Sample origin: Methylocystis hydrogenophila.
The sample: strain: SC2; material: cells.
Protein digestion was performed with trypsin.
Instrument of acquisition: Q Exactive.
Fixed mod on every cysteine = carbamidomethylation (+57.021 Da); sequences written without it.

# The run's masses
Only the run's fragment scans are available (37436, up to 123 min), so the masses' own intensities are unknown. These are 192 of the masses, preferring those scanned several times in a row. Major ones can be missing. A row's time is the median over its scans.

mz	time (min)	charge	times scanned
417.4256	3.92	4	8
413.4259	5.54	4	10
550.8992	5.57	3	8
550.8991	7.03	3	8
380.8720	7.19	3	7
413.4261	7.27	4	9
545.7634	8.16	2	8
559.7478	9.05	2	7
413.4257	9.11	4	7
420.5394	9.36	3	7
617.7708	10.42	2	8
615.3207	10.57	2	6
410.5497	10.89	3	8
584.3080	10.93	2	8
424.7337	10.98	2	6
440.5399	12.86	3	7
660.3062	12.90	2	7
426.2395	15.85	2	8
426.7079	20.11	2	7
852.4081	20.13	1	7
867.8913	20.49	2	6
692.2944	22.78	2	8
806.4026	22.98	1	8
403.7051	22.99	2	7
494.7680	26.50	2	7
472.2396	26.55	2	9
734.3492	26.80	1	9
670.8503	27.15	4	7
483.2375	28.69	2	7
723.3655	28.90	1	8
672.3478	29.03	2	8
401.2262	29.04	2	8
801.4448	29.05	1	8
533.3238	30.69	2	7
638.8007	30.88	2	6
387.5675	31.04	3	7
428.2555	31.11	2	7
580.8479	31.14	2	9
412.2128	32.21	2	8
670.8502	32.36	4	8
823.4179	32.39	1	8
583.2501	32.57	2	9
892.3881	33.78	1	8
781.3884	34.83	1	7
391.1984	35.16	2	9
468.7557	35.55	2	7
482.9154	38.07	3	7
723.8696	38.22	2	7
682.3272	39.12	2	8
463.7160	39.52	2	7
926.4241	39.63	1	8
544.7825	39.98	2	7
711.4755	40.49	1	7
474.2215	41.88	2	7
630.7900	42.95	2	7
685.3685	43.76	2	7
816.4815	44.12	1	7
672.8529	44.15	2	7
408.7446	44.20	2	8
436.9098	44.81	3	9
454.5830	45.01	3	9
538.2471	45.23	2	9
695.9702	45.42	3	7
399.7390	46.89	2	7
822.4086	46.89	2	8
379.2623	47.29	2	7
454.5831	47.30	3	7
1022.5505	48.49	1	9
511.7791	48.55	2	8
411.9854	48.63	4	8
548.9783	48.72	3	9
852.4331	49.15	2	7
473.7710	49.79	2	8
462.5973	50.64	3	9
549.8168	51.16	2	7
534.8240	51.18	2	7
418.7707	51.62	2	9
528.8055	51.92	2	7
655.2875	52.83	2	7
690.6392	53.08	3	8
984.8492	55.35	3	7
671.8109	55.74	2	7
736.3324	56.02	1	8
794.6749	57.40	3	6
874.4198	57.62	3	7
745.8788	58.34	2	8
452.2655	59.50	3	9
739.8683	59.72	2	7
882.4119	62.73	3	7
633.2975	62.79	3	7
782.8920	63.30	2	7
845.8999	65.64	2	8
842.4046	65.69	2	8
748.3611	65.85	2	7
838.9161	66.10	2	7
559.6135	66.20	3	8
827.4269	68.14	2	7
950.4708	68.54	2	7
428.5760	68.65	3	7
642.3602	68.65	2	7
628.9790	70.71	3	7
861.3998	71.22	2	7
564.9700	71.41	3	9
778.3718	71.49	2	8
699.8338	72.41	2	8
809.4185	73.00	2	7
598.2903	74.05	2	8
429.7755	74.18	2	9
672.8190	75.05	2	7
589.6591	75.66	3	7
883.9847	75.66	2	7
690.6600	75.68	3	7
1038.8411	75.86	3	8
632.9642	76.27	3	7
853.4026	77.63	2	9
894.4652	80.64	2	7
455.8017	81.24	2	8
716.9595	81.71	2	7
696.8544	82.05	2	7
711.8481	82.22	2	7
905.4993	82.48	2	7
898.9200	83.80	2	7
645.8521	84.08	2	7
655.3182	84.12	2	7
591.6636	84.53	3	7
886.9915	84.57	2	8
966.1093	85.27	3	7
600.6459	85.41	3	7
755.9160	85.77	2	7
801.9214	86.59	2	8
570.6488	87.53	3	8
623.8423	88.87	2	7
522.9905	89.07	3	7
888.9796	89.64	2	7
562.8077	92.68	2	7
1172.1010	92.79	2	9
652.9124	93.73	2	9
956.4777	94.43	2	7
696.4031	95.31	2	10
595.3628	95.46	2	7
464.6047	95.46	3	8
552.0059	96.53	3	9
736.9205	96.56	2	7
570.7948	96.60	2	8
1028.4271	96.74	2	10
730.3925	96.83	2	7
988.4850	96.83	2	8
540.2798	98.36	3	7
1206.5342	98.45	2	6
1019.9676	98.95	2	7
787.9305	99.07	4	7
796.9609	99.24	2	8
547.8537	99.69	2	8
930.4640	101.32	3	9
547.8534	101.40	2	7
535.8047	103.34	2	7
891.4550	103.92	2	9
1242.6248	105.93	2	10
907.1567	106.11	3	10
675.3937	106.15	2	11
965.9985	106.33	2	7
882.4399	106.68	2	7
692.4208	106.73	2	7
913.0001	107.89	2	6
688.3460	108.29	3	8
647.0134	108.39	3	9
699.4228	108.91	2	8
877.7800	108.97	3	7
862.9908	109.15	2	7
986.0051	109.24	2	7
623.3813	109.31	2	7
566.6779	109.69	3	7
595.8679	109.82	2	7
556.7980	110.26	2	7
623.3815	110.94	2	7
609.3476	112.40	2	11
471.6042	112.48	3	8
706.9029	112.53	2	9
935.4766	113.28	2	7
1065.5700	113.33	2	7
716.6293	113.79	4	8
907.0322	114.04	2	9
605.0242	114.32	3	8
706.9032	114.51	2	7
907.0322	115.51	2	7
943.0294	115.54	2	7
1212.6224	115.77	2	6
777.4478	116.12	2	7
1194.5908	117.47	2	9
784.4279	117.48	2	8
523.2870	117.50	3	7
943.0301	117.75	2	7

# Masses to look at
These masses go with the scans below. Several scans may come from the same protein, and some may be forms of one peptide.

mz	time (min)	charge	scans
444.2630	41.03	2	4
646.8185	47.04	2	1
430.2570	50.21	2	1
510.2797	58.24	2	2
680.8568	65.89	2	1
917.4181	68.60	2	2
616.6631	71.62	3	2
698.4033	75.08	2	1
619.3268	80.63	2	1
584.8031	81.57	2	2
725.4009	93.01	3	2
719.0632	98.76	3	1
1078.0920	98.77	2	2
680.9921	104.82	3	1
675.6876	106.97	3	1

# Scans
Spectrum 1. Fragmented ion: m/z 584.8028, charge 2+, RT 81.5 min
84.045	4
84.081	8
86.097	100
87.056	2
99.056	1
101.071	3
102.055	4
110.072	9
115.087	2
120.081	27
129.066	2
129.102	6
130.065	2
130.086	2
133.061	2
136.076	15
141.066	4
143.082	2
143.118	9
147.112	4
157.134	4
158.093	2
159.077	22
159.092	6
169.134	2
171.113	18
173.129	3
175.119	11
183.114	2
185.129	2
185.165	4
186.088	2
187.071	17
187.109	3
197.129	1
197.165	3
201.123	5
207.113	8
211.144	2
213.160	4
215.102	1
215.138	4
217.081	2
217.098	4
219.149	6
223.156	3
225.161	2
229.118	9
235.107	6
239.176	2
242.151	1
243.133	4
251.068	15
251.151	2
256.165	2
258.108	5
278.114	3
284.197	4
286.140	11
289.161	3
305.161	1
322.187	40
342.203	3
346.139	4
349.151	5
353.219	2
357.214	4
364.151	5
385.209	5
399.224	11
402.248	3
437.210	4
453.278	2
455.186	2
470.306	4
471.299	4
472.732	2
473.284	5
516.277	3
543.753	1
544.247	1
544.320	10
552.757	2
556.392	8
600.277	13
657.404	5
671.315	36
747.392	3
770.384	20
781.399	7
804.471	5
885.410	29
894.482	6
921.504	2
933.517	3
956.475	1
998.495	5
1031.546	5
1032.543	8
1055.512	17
What each peak is:
| m/z | ion |
|---|---|
| 86.097 | immonium L/I |
| 322.187 | y2 |
| 671.315 | y5 |
| 885.410 | y7 |
| 120.081 | immonium F |
| 770.384 | y6 |
| 171.113 | b2 |
| 1055.512 | y9 |
| 136.076 | immonium Y |
| 600.277 | y4 |
| 399.224 | b4 |
| 286.140 | int GLD |
| 175.119 | y1 |
| 143.118 | a2 |
| 229.118 | int LD |
| 201.123 | int LD-CO |
| 998.495 | y8 |
| 385.209 | int GLDV |
| 284.197 | b3 |
| 437.210 | y3 |
| 187.109 | int DV-CO |
| 158.093 | y1-NH3 |
| 215.102 | int DV |
| 305.161 | y2-NH3 |
Proposed sequence: LGLDVAYDFR (99%)
Probably mixed in: FSEFLAAIGGR, 2+, precursor 584.31. Ions: b2 235.107, y3 289.161, b3 364.151, y4 402.248, y5 473.284, y6 544.320, y7 657.404, y8 804.471, y9 933.517

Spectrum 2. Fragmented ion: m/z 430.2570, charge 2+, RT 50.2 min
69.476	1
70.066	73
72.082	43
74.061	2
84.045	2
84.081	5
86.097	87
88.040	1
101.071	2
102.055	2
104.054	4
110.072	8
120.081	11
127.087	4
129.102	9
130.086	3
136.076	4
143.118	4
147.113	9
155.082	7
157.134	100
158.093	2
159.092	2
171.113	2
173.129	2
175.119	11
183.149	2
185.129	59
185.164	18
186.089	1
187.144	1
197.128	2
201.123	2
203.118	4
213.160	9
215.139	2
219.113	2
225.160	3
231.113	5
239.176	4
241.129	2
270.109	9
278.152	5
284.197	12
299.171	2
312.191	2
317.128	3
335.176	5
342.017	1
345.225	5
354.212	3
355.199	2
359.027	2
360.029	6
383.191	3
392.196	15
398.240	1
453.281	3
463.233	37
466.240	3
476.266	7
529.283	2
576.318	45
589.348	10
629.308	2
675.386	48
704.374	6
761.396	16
What each peak is:
| m/z | ion |
|---|---|
| 157.134 | a2 |
| 86.097 | immonium L/I |
| 185.129 | b2 |
| 675.386 | y7 |
| 576.318 | y6 |
| 72.082 | immonium V |
| 463.233 | y5 |
| 185.164 | int LV-CO |
| 392.196 | y4 |
| 284.197 | b3 |
| 213.160 | int LV |
| 129.102 | y1-H2O |
| 147.113 | y1 |
| 278.152 | y2 |
| 335.176 | y3 |
| 84.081 | immonium K-NH3 |
| 104.054 | immonium M |
| 130.086 | y1-NH3 |
| 317.128 | int AGGM |
| 299.171 | int LAGG |
| 186.089 | int AGG |
Proposed sequence: ALVLAGGMK (99%)

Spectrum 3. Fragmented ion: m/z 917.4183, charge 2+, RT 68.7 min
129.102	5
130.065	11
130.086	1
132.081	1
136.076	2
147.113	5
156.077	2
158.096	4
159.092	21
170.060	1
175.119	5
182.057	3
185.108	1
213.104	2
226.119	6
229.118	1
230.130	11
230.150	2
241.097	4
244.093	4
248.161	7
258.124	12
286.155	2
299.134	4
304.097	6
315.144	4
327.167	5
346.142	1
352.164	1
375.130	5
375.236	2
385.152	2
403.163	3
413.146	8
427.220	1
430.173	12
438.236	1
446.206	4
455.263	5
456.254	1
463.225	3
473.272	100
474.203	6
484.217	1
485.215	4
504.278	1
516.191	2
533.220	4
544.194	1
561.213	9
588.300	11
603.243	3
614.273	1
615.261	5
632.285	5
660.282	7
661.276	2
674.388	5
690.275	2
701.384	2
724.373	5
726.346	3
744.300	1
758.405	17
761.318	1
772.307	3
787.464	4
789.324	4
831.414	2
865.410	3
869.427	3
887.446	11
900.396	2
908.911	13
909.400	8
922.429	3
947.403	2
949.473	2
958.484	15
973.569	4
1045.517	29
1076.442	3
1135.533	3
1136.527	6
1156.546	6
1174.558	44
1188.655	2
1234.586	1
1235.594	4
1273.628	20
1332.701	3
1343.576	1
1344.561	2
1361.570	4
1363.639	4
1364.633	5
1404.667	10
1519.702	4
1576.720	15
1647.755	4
What each peak is:
| m/z | ion |
|---|---|
| 473.272 | y4 |
| 1174.558 | y11 |
| 1045.517 | y10 |
| 159.092 | immonium W |
| 1273.628 | y12 |
| 758.405 | y7 |
| 958.484 | y9 |
| 1576.720 | y15 |
| 908.911 | precursor-NH3++ |
| 258.124 | b2 |
| 430.173 | b4 |
| 887.446 | y8 |
| 230.130 | a2 |
| 588.300 | y5 |
| 1404.667 | y13 |
| 561.213 | b5 |
| 660.282 | b6 |
| 248.161 | y2 |
| 1156.546 | y11-H2O |
| 226.119 | int PQ |
| 304.097 | int GDM |
| 327.167 | int PQT |
| 455.263 | y4-H2O |
| 129.102 | y1-H2O |
| 147.113 | y1 |
| 632.285 | a6 |
| 315.144 | b3 |
| 1519.702 | y14 |
| 1361.570 | b13 |
| 789.324 | b7 |
| 244.093 | int AGD |
| 533.220 | a5 |
| 1647.755 | y16 |
| 1076.442 | b10 |
| 403.163 | int GDMV |
| 701.384 | y6 |
| 230.150 | y2-H2O |
| 130.086 | y1-NH3 |
| 229.118 | int VE |
| 346.142 | int DMV |
Proposed sequence: WAGDMVESAEGLDPQTK (99%)

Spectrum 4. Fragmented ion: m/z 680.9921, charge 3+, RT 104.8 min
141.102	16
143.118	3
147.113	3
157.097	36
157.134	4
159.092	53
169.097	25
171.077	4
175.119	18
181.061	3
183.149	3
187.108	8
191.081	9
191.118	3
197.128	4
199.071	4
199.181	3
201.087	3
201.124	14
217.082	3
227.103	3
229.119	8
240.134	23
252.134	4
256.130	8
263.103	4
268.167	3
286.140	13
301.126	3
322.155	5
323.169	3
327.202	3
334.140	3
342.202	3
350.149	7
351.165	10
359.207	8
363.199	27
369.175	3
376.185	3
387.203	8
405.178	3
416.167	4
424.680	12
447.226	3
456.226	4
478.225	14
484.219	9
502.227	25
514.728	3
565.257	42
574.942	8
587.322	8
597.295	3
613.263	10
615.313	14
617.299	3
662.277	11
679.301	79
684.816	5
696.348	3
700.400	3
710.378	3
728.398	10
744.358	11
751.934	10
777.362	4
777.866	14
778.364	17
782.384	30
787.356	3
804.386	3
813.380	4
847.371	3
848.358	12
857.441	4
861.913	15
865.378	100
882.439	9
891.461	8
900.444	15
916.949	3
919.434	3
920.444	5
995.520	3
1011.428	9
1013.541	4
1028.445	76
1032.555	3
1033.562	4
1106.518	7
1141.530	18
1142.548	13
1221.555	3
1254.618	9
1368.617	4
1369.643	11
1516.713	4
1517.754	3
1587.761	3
What each peak is:
| m/z | ion |
|---|---|
| 865.378 | y7 |
| 679.301 | y6 |
| 1028.445 | y8 |
| 159.092 | immonium W |
| 565.257 | y5 |
| 157.097 | b2 |
| 363.199 | y3 |
| 169.097 | int PA |
| 502.227 | int PAAFD |
| 240.134 | int PAA |
| 1141.530 | y9 |
| 175.119 | y1 |
| 141.102 | int PA-CO |
| 900.444 | b9 |
| 615.313 | int PAAFDL |
| 478.225 | y4 |
| 201.124 | int VE-CO |
| 286.140 | b3 |
| 848.358 | y7-NH3 |
| 424.680 | y7-NH3++ |
| 662.277 | y6-NH3 |
| 1369.643 | y11 |
| 1011.428 | y8-NH3 |
| 882.439 | b9-H2O |
| 1254.618 | y10 |
| 229.119 | int VE |
| 387.203 | int PAAF |
| 350.149 | int YW |
| 322.155 | int YW-CO |
| 1013.541 | b10 |
| 1516.713 | y12 |
| 263.103 | int FD |
| 1587.761 | y13 |
| 995.520 | b10-H2O |
| 514.728 | y8++ |
| 334.140 | int AFD |
| 847.371 | y7-H2O |
| 447.226 | int AFDL |
| 405.178 | int AAFD |
| 227.103 | int EP |
| 342.202 | int DLL |
| 369.175 | int EPAA |
| 787.356 | b8 |
| 376.185 | int FDL |
Proposed sequence: GVEPAAFDLLYWNSDSTR (99%)

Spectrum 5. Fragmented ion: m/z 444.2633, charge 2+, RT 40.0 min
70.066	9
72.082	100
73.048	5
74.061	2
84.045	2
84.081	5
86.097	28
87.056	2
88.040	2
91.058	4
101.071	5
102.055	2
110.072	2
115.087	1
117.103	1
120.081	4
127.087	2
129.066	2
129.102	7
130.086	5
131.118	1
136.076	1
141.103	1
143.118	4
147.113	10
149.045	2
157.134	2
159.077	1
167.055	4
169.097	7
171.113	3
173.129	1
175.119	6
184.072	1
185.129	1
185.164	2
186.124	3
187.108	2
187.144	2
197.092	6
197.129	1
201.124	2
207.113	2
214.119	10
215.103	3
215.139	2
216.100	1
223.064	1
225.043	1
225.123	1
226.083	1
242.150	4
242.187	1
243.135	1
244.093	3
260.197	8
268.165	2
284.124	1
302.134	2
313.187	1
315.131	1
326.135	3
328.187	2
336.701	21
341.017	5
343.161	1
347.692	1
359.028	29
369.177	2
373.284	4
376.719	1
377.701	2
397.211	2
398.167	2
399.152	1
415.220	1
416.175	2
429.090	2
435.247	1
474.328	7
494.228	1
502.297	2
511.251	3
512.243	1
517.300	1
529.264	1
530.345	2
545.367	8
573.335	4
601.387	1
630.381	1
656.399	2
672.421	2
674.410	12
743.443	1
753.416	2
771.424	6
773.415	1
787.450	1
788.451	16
What each peak is:
| m/z | ion |
|---|---|
| 72.082 | immonium V |
| 86.097 | immonium L/I |
| 788.451 | y7 |
| 674.410 | y6 |
| 214.119 | b2 |
| 147.113 | y1 |
| 260.197 | y2 |
| 545.367 | y5 |
| 129.102 | y1-H2O |
| 474.328 | y4 |
| 197.092 | b2-NH3 |
| 771.424 | y7-NH3 |
| 130.086 | y1-NH3 |
| 84.081 | immonium K-NH3 |
| 373.284 | y3 |
| 244.093 | int NE |
| 186.124 | a2 |
| 326.135 | b3-NH3 |
| 215.139 | int TL |
| 656.399 | y6-H2O |
| 84.045 | immonium E-H2O |
| 87.056 | immonium N |
| 416.175 | int NEAT |
| 102.055 | immonium E |
| 302.134 | int EAT |
| 74.061 | immonium T |
| 187.144 | int TL-CO |
| 197.129 | int TL-H2O |
| 415.220 | int EATL |
| 284.124 | int EAT-H2O |
| 226.083 | int NE-H2O |
| 242.187 | y2-H2O |
| 343.161 | b3 |
| 315.131 | int NEA |
Proposed sequence: VNEATLLK (99%)

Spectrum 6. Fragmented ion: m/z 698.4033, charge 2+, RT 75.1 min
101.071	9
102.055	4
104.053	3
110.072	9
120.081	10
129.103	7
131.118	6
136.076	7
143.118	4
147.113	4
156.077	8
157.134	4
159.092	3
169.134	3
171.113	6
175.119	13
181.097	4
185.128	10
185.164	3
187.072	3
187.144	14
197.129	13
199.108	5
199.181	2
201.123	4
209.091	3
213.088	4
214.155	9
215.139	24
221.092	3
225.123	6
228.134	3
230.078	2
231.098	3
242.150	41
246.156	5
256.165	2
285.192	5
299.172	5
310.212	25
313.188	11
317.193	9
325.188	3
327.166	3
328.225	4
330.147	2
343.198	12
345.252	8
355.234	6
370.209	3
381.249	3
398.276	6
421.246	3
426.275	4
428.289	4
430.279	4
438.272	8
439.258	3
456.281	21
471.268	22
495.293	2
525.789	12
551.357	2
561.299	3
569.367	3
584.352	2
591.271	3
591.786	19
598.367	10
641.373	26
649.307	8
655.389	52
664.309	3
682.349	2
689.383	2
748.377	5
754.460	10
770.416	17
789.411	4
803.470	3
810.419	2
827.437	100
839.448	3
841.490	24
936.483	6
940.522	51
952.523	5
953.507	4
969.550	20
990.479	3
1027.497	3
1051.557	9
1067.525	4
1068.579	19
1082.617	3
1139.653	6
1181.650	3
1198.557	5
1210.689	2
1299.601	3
What each peak is:
| m/z | ion |
|---|---|
| 827.437 | y9 |
| 655.389 | y7 |
| 940.522 | y10 |
| 242.150 | int IQ |
| 310.212 | b3-H2O |
| 215.139 | b2 |
| 456.281 | b4 |
| 1068.579 | y11 |
| 770.416 | y8 |
| 187.144 | a2 |
| 175.119 | y1 |
| 197.129 | b2-H2O |
| 343.198 | int TIQ |
| 525.789 | y11-H2O++ |
| 598.367 | y6 |
| 185.128 | int AL |
| 101.071 | immonium Q |
| 1051.557 | y11-NH3 |
| 214.155 | int IQ-CO |
| 317.193 | y3 |
| 438.272 | b4-H2O |
| 171.113 | int IG |
| 355.234 | int IQI |
| 246.156 | y2 |
| 299.172 | int QIG |
| 157.134 | int AL-CO |
| 428.289 | a4 |
| 143.118 | int IG-CO |
| 328.225 | b3 |
| 430.279 | y4 |
| 325.188 | int TIQ-H2O |
| 439.258 | b4-NH3 |
| 569.367 | b5 |
| 551.357 | b5-H2O |
| 256.165 | int ALA |
| 810.419 | y9-NH3 |
| 230.078 | int GDG |
Proposed sequence: LTIQIGDGPALAAR (99%)

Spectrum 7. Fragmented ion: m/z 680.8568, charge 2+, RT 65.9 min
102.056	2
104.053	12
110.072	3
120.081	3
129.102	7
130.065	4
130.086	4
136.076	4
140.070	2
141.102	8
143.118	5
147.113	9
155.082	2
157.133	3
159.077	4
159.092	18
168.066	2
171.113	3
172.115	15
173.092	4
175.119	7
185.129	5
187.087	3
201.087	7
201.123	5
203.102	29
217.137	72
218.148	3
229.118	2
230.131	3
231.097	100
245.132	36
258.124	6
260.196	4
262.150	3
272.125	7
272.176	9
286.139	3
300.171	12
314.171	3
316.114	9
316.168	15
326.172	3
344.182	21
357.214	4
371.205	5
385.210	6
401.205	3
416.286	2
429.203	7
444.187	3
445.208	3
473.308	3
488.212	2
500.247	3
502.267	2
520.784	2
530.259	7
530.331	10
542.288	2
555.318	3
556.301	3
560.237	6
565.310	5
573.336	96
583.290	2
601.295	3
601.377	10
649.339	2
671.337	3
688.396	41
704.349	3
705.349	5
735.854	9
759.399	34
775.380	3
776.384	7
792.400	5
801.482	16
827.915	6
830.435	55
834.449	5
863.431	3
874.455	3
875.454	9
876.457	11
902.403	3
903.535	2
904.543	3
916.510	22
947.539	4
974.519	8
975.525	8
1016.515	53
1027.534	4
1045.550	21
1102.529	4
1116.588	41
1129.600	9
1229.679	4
What each peak is:
| m/z | ion |
|---|---|
| 217.137 | a2 |
| 1116.588 | y12 |
| 688.396 | y8 |
| 245.132 | b2 |
| 916.510 | y10 |
| 1045.550 | y11 |
| 801.482 | y9 |
| 316.168 | b3 |
| 104.053 | immonium M |
| 530.331 | y6 |
| 316.114 | int AED |
| 147.113 | y1 |
| 129.102 | y1-H2O |
| 560.237 | b5 |
| 260.196 | y2 |
| 1229.679 | y13 |
| 130.086 | y1-NH3 |
| 1027.534 | y11-H2O |
| 445.208 | b4 |
| 473.308 | y5 |
| 314.171 | int LAE |
| 416.286 | y4 |
| 102.056 | immonium E |
Proposed sequence: MLAEDISAGGGVLK (99%)

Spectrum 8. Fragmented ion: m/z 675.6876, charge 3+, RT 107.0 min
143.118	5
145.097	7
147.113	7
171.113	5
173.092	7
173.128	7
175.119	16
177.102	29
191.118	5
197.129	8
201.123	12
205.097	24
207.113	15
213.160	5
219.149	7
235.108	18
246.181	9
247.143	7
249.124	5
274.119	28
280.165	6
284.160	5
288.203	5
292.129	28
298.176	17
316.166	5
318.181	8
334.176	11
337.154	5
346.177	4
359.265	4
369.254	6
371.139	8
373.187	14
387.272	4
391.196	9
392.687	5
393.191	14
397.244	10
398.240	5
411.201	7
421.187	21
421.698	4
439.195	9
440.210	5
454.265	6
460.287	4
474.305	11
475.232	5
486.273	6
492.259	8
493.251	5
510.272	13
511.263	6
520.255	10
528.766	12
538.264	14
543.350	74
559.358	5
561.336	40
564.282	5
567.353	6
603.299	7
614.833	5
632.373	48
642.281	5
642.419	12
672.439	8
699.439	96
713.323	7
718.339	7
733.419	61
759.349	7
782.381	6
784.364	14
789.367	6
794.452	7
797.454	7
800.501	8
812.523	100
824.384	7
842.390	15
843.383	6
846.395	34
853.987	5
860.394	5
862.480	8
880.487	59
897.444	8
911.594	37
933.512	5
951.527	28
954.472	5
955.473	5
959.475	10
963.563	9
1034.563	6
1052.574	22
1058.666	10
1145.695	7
What each peak is:
| m/z | ion |
|---|---|
| 733.419 | y7 |
| 880.487 | y8 |
| 632.373 | y6 |
| 561.336 | y5 |
| 951.527 | y9 |
| 1052.574 | y10 |
| 175.119 | y1 |
| 842.390 | b9-H2O |
| 201.123 | b2 |
| 474.305 | y4 |
| 391.196 | int AFTA |
| 862.480 | y8-H2O |
| 173.128 | a2 |
| 759.349 | b8 |
| 1034.563 | y10-H2O |
| 288.203 | y2 |
| 860.394 | b9 |
| 284.160 | b3-H2O |
| 955.473 | b10-H2O |
| 933.512 | y9-H2O |
| 387.272 | y3 |
Proposed sequence: LSTEDAAATLTAFTASSVLR (99%)

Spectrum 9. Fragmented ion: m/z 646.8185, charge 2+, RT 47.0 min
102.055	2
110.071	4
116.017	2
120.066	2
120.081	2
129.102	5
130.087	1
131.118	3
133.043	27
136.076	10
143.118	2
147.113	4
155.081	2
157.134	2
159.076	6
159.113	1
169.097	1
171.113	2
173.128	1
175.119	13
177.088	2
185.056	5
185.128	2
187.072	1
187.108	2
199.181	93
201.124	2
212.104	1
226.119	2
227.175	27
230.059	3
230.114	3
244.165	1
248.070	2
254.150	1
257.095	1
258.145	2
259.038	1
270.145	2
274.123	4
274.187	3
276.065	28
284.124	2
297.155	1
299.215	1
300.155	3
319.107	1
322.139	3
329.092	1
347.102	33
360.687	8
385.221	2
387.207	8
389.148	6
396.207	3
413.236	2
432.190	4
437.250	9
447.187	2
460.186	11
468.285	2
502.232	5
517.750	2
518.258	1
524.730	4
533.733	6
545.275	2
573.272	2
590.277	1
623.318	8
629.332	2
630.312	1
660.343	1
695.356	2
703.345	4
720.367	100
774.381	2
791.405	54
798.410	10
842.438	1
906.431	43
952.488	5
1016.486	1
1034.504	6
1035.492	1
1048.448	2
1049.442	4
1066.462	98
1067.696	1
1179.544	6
What each peak is:
| m/z | ion |
|---|---|
| 720.367 | y6 |
| 1066.462 | y9 |
| 199.181 | a2 |
| 791.405 | y7 |
| 906.431 | y8 |
| 347.102 | int CDA |
| 276.065 | int CD |
| 227.175 | b2 |
| 133.043 | immonium C(cam) |
| 175.119 | y1 |
| 460.186 | int ICDA |
| 136.076 | immonium Y |
| 437.250 | y3 |
| 387.207 | b3 |
| 360.687 | y6++ |
| 623.318 | y5 |
| 533.733 | y9++ |
| 389.148 | int ICD |
| 159.076 | int DA-CO |
| 1179.544 | y10 |
| 502.232 | b4 |
| 274.123 | int IC |
| 524.730 | y9-H2O++ |
| 703.345 | y6-NH3 |
| 1049.442 | y9-NH3 |
| 396.207 | y7++ |
| 274.187 | y2 |
| 545.275 | a5 |
| 447.187 | int PGEY |
| 248.070 | int CD-CO |
| 155.081 | int PG |
| 1048.448 | y9-H2O |
| 284.124 | int DAP |
| 573.272 | b5 |
| 226.119 | int APG |
| 774.381 | y7-NH3 |
| 102.055 | immonium E |
| 590.277 | y10++ |
| 187.072 | int DA |
| 169.097 | int AP |
Proposed sequence: IICDAPGEYVR (99%)

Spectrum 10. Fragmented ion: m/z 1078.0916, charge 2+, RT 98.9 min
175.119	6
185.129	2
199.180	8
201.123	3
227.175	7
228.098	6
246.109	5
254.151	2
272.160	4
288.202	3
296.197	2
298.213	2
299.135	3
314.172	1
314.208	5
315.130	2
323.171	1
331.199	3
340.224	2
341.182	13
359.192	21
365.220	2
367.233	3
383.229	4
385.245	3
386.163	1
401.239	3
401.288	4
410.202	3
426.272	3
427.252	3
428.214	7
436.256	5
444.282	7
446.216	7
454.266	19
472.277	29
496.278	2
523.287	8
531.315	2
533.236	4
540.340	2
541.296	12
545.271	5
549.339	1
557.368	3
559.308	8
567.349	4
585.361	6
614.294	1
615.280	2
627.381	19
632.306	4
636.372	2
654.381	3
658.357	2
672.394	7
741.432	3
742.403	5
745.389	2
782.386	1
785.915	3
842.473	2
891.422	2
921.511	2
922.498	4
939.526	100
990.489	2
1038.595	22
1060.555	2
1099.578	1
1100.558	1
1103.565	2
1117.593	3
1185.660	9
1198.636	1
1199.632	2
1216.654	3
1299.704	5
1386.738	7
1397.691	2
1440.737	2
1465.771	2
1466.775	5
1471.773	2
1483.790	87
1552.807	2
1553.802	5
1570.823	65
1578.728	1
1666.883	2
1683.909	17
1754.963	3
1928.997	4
What each peak is:
| m/z | ion |
|---|---|
| 939.526 | y8 |
| 1483.790 | y13 |
| 1570.823 | y14 |
| 472.277 | b5 |
| 1038.595 | y9 |
| 359.192 | int ISSA |
| 454.266 | b5-H2O |
| 627.381 | y5 |
| 1683.909 | y15 |
| 1185.660 | y10 |
| 199.180 | a2 |
| 444.282 | a5 |
| 1386.738 | y12 |
| 227.175 | b2 |
| 672.394 | b7 |
| 175.119 | y1 |
| 228.098 | int SSA-H2O |
| 585.361 | b6 |
| 1553.802 | y14-NH3 |
| 314.208 | b3 |
| 1299.704 | y11 |
| 246.109 | int SSA |
| 1466.775 | y13-NH3 |
| 545.271 | int PSNFV |
| 742.403 | y13++ |
| 383.229 | b4-H2O |
| 272.160 | int SAI |
| 401.288 | y3 |
| 922.498 | y8-NH3 |
| 1928.997 | y18 |
| 567.349 | b6-H2O |
| 785.915 | y14++ |
| 410.202 | int PTNP |
| 201.123 | int IS |
| 557.368 | a6 |
| 1117.593 | b11 |
| 654.381 | b7-H2O |
| 1216.654 | b12 |
| 299.135 | int PSN |
| 741.432 | y6 |
| 288.202 | y2 |
| 401.239 | b4 |
| 296.197 | b3-H2O |
| 1465.771 | y13-H2O |
| 1552.807 | y14-H2O |
| 1199.632 | b12-NH3 |
| 1666.883 | y15-NH3 |
| 254.151 | int SAI-H2O |
| 185.129 | int AI |
| 921.511 | y8-H2O |
| 842.473 | y7 |
| 1198.636 | b12-H2O |
| 1100.558 | b11-NH3 |
| 1099.578 | b11-H2O |
Proposed sequence: LISSAISPSNFVPTNPELLR (99%)

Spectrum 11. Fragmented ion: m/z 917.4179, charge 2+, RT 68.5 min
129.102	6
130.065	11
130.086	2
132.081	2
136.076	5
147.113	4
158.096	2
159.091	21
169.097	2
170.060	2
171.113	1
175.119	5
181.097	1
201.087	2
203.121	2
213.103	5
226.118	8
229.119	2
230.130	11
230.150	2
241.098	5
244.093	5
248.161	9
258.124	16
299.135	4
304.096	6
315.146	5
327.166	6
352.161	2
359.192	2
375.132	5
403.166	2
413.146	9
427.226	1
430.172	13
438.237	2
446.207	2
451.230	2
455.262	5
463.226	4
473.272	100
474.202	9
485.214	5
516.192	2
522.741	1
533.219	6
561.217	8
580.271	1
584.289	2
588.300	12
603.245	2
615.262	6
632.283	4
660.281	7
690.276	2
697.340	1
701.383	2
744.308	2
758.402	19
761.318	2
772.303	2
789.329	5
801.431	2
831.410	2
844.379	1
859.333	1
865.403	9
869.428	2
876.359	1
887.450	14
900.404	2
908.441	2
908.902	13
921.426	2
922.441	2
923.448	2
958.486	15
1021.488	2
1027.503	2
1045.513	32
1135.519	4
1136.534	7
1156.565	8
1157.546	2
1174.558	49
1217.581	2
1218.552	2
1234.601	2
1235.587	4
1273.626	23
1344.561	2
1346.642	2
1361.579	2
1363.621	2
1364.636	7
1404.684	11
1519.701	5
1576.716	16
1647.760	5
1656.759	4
The same precursor as scan 3 and at about the same time. Shared peaks include scan 3's y9, y10, y11, y12, y13, y14, y15 and y16.
What each peak is:
| m/z | ion |
|---|---|
| 473.272 | y4 |
| 1174.558 | y11 |
| 1045.513 | y10 |
| 1273.626 | y12 |
| 159.091 | immonium W |
| 758.402 | y7 |
| 258.124 | b2 |
| 1576.716 | y15 |
| 958.486 | y9 |
| 887.450 | y8 |
| 430.172 | b4 |
| 908.902 | precursor-NH3++ |
| 588.300 | y5 |
| 230.130 | a2 |
| 1404.684 | y13 |
| 248.161 | y2 |
| 226.118 | int PQ |
| 561.217 | b5 |
| 660.281 | b6 |
| 129.102 | y1-H2O |
| 327.166 | int PQT |
| 533.219 | a5 |
| 304.096 | int GDM |
| 455.262 | y4-H2O |
| 375.132 | int AGDM |
| 315.146 | b3 |
| 244.093 | int AGD |
| 1519.701 | y14 |
| 789.329 | b7 |
| 1647.760 | y16 |
| 632.283 | a6 |
| 147.113 | y1 |
| 1361.579 | b13 |
| 403.166 | int GDMV |
| 1157.546 | y11-NH3 |
| 869.428 | y8-H2O |
| 130.086 | y1-NH3 |
| 201.087 | int AE |
| 229.119 | int VE |
| 1027.503 | y10-H2O |
| 359.192 | y3-NH3 |
| 701.383 | y6 |
| 230.150 | y2-H2O |
| 171.113 | int GL |
| 876.359 | b8 |
Proposed sequence: WAGDMVESAEGLDPQTK (99%)

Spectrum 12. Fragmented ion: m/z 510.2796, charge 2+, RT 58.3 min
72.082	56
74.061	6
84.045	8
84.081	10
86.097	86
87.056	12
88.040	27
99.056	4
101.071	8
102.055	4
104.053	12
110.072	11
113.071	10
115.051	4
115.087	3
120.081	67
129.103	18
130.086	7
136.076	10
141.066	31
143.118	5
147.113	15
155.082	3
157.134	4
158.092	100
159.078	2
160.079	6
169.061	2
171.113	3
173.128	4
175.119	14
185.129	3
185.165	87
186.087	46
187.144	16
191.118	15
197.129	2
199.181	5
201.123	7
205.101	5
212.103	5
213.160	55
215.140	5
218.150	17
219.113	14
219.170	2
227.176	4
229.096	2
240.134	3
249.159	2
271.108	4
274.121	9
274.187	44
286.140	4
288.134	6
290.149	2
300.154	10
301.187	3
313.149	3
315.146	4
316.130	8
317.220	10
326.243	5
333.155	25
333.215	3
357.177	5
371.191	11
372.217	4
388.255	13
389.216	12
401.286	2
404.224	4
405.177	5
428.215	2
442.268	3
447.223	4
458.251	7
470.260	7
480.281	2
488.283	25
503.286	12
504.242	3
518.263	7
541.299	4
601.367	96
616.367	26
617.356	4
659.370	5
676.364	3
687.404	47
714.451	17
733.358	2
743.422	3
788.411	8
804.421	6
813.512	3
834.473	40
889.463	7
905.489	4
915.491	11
What each peak is:
| m/z | ion |
|---|---|
| 158.092 | a2 |
| 86.097 | immonium L/I |
| 120.081 | immonium F |
| 72.082 | immonium V |
| 687.404 | y7 |
| 186.087 | b2 |
| 834.473 | y8 |
| 88.040 | immonium D |
| 616.367 | y6 |
| 333.155 | b3 |
| 129.103 | y1-H2O |
| 218.150 | y2 |
| 191.118 | int AF-CO |
| 147.113 | y1 |
| 219.113 | int AF |
| 388.255 | y4 |
| 503.286 | y5 |
| 87.056 | a1 |
| 371.191 | int ALDA |
| 300.154 | int ALD |
| 84.081 | immonium K-NH3 |
| 317.220 | y3 |
| 316.130 | b3-NH3 |
| 130.086 | y1-NH3 |
| 201.123 | y2-NH3 |
| 357.177 | int DAVA |
| 143.118 | int AV-CO |
| 315.146 | b3-H2O |
| 286.140 | int DAV |
| 157.134 | int AL-CO |
| 447.223 | int FALD |
| 185.129 | int AL |
| 171.113 | int AV |
| 290.149 | int AFA |
| 169.061 | b2-NH3 |
Proposed sequence: NAFALDAVAK (99%)

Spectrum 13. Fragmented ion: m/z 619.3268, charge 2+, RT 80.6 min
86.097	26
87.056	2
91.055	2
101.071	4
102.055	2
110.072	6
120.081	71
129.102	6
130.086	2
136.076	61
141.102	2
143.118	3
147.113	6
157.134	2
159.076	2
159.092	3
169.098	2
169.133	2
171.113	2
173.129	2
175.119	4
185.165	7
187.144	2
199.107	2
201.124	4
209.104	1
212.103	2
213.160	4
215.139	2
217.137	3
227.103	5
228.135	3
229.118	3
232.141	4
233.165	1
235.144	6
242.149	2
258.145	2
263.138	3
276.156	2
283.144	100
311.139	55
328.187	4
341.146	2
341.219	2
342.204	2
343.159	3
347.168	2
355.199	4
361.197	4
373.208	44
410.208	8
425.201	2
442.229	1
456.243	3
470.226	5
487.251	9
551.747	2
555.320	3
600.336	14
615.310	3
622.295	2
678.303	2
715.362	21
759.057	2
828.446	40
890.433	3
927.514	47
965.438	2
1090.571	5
What each peak is:
| m/z | ion |
|---|---|
| 283.144 | a2 |
| 120.081 | immonium F |
| 136.076 | immonium Y |
| 311.139 | b2 |
| 927.514 | y8 |
| 373.208 | y3 |
| 828.446 | y7 |
| 86.097 | immonium L/I |
| 715.362 | y6 |
| 600.336 | y5 |
| 487.251 | y4 |
| 410.208 | b3 |
| 185.165 | int VL-CO |
| 235.144 | int YV-CO |
| 129.102 | y1-H2O |
| 147.113 | y1 |
| 227.103 | int PE |
| 1090.571 | y9 |
| 470.226 | y4-NH3 |
| 328.187 | int VLD |
| 213.160 | int VL |
| 201.124 | int LD-CO |
| 355.199 | y3-H2O |
| 263.138 | int YV |
| 229.118 | int LD |
| 456.243 | int LDLN |
| 228.135 | int LN |
| 343.159 | int DLN |
| 130.086 | y1-NH3 |
| 341.146 | int NPE |
| 342.204 | int LDL |
| 258.145 | y2-H2O |
| 102.055 | immonium E |
| 87.056 | immonium N |
| 276.156 | y2 |
| 212.103 | int NP |
| 199.107 | int PE-CO |
Proposed sequence: FYVLDLNPEK (99%)

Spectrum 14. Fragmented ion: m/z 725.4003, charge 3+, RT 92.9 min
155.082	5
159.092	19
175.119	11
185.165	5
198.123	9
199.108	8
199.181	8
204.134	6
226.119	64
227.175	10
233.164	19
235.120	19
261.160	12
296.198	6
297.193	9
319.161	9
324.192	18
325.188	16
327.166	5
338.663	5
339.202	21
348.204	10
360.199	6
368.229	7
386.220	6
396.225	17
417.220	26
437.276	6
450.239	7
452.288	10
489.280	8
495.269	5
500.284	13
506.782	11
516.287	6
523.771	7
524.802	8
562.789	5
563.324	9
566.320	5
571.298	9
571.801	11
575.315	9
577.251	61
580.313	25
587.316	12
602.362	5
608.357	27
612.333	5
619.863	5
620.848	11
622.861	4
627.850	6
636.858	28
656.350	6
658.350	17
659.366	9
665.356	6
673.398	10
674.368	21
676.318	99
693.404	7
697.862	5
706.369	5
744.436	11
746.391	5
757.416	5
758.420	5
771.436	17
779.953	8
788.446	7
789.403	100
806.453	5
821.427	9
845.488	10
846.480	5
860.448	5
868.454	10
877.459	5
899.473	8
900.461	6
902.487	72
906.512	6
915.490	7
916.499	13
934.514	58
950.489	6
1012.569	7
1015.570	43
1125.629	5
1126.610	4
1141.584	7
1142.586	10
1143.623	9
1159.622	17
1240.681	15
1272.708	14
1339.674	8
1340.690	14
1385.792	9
What each peak is:
| m/z | ion |
|---|---|
| 789.403 | y8 |
| 676.318 | y7 |
| 902.487 | y9 |
| 226.119 | int QP |
| 577.251 | y6 |
| 934.514 | b8 |
| 1015.570 | y10 |
| 636.858 | b11++ |
| 608.357 | b5 |
| 417.220 | y5 |
| 580.313 | b10++ |
| 339.202 | int PQL |
| 235.120 | int PH |
| 233.164 | a2 |
| 1159.622 | b10 |
| 1240.681 | y12 |
| 1272.708 | b11 |
| 916.499 | b8-H2O |
| 261.160 | b2 |
| 620.848 | y12++ |
| 175.119 | y1 |
| 571.801 | b10-NH3++ |
| 348.204 | int PHL |
| 452.288 | int PQLL |
| 227.175 | int LL |
| 198.123 | int QP-CO |
| 1385.792 | b12 |
| 1143.623 | y11 |
| 199.181 | int LL-CO |
| 199.108 | int PT |
| 693.404 | b12++ |
| 788.446 | b7-H2O |
| 360.199 | y4 |
| 627.850 | b11-H2O++ |
| 516.287 | b9++ |
| 612.333 | y12-NH3++ |
| 806.453 | b7 |
| 338.663 | y7++ |
| 495.269 | b4 |
| 327.166 | int PTQ |
| 1126.610 | y11-NH3 |
Proposed sequence: LFPHLPTQPQLLIVCGGGAR (99%)

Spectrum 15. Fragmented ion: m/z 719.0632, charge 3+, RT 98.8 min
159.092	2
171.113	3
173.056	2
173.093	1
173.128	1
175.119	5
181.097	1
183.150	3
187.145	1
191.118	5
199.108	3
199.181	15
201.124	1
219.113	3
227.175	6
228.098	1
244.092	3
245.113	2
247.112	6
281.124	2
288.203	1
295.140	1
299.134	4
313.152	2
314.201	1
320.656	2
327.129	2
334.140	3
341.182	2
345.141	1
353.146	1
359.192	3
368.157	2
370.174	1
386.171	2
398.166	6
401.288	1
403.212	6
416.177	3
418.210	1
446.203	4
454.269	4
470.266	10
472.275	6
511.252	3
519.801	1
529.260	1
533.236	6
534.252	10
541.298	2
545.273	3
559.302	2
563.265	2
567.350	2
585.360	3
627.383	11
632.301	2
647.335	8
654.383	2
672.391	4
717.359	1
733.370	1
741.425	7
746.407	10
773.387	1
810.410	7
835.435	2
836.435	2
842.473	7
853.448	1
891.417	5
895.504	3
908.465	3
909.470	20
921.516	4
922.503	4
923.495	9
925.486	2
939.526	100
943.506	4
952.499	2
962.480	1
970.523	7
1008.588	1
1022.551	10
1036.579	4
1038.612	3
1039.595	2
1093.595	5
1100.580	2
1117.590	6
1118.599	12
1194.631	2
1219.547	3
Same neutral mass as scan 10, at another charge and at about the same time. The peaks in common include scan 10's b11, y1, y2, y3, y5, y6, y7 and y8.
What each peak is:
| m/z | ion |
|---|---|
| 939.526 | y8 |
| 199.181 | a2 |
| 627.383 | y5 |
| 470.266 | y8++ |
| 842.473 | y7 |
| 741.425 | y6 |
| 970.523 | b10 |
| 227.175 | b2 |
| 472.275 | b5 |
| 1117.590 | b11 |
| 175.119 | y1 |
| 672.391 | b7 |
| 446.203 | int PSNF |
| 454.269 | b5-H2O |
| 299.134 | int PSN |
| 922.503 | y8-NH3 |
| 921.516 | y8-H2O |
| 359.192 | int ISSA |
| 585.360 | b6 |
| 545.273 | int PSNFV |
| 199.108 | int PT |
| 171.113 | int PT-CO |
| 654.383 | b7-H2O |
| 313.152 | int PTN |
| 567.350 | b6-H2O |
| 281.124 | int PSN-H2O |
| 181.097 | int PT-H2O |
| 173.128 | int IS-CO |
| 401.288 | y3 |
| 295.140 | int PTN-H2O |
| 519.801 | y9++ |
| 201.124 | int IS |
| 288.203 | y2 |
Proposed sequence: LISSAISPSNFVPTNPELLR (99%)
Probably mixed in: DGATALYVLMPMR, 2+, precursor 719.37. Ions: b2 173.056, b3 244.092, b4 345.141, y3 403.212, b5 416.177, b6 529.260, y4 534.252, y5 647.335, y6 746.407, y7 909.470, y8 1022.551, y9 1093.595, y10 1194.631

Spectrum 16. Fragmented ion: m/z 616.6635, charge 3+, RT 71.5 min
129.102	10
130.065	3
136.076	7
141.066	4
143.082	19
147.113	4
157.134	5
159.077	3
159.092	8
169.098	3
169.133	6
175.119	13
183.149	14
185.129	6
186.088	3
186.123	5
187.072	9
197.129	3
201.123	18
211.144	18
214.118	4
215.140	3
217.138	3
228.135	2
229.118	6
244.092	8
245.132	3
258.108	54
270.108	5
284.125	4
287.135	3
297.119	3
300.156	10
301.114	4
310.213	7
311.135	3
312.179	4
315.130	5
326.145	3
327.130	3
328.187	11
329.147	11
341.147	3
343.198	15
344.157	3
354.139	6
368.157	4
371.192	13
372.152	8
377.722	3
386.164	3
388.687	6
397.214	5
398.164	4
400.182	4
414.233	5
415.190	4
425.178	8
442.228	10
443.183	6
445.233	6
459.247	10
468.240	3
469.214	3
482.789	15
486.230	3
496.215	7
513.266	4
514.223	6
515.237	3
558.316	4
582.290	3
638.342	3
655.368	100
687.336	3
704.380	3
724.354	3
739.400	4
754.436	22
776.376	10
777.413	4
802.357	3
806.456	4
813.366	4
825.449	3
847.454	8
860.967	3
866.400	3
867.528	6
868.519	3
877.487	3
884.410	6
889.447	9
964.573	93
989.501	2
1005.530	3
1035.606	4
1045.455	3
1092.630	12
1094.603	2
What each peak is:
| m/z | ion |
|---|---|
| 655.368 | y5 |
| 964.573 | y8 |
| 258.108 | b3 |
| 754.436 | y6 |
| 143.082 | b2 |
| 201.123 | int DI-CO |
| 211.144 | int PI |
| 482.789 | y8++ |
| 343.198 | a4 |
| 183.149 | int PI-CO |
| 371.192 | b4 |
| 175.119 | y1 |
| 1092.630 | y10 |
| 328.187 | y5++ |
| 459.247 | y3 |
| 300.156 | int ADI |
| 442.228 | b5 |
| 187.072 | int AD |
| 244.092 | int GGE |
| 310.213 | int PIV |
| 867.528 | y7 |
| 229.118 | int DI |
| 185.129 | int IA |
| 169.133 | int VP-CO |
| 884.410 | b11 |
| 414.233 | a5 |
| 315.130 | int AGGE |
| 157.134 | int IA-CO |
| 312.179 | y2 |
| 513.266 | b6 |
| 558.316 | y4 |
| 739.400 | y15++ |
| 813.366 | b10 |
| 1035.606 | y9 |
| 301.114 | int GGEG |
| 169.098 | int AP |
| 638.342 | y5-NH3 |
| 197.129 | int VP |
| 866.400 | b11-H2O |
| 377.722 | y6++ |
| 186.088 | int AGG |
| 159.077 | int AD-CO |
Proposed sequence: AADIAAGGEGAPIVPVFHR (99%)

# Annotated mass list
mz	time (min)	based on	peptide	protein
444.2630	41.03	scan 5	VNEATLLK	anmK
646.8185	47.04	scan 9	IICDAPGEYVR	phaC
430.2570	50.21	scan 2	ALVLAGGMK	anmK
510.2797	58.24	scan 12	NAFALDAVAK	anmK
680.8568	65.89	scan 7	MLAEDISAGGGVLK	phaC
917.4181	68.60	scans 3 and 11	WAGDMVESAEGLDPQTK	phaC
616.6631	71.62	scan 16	AADIAAGGEGAPIVPVFHR	anmK
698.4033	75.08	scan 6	LTIQIGDGPALAAR	anmK
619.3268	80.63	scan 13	FYVLDLNPEK	phaC
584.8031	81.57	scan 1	LGLDVAYDFR	anmK
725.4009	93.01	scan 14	LFPHLPTQPQLLIVCGGGAR	anmK
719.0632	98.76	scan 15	LISSAISPSNFVPTNPELLR	phaC
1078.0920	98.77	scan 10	LISSAISPSNFVPTNPELLR	phaC
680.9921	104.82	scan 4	GVEPAAFDLLYWNSDSTR	phaC
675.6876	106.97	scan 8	LSTEDAAATLTAFTASSVLR	anmK

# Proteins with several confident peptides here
- Scans 1, 2, 5, 6, 8, 12, 14 and 16: 8 peptides of Anhydro-N-acetylmuramic acid kinase (anmK, A0A3G8M3B6, Methylocystis rosea). These scans cover residues 116-167, 226-233 and 251-300 of its 369 residues.
- Scans 3, 4, 7, 9, 10, 11, 13 and 15: 6 peptides of Class I poly(R)-hydroxyalkanoic acid synthase (phaC, A0A3G8M0J8, Methylocystis rosea). These scans cover residues 213-229, 238-257, 273-286, 342-351, 501-518 and 661-671 of its 674 residues.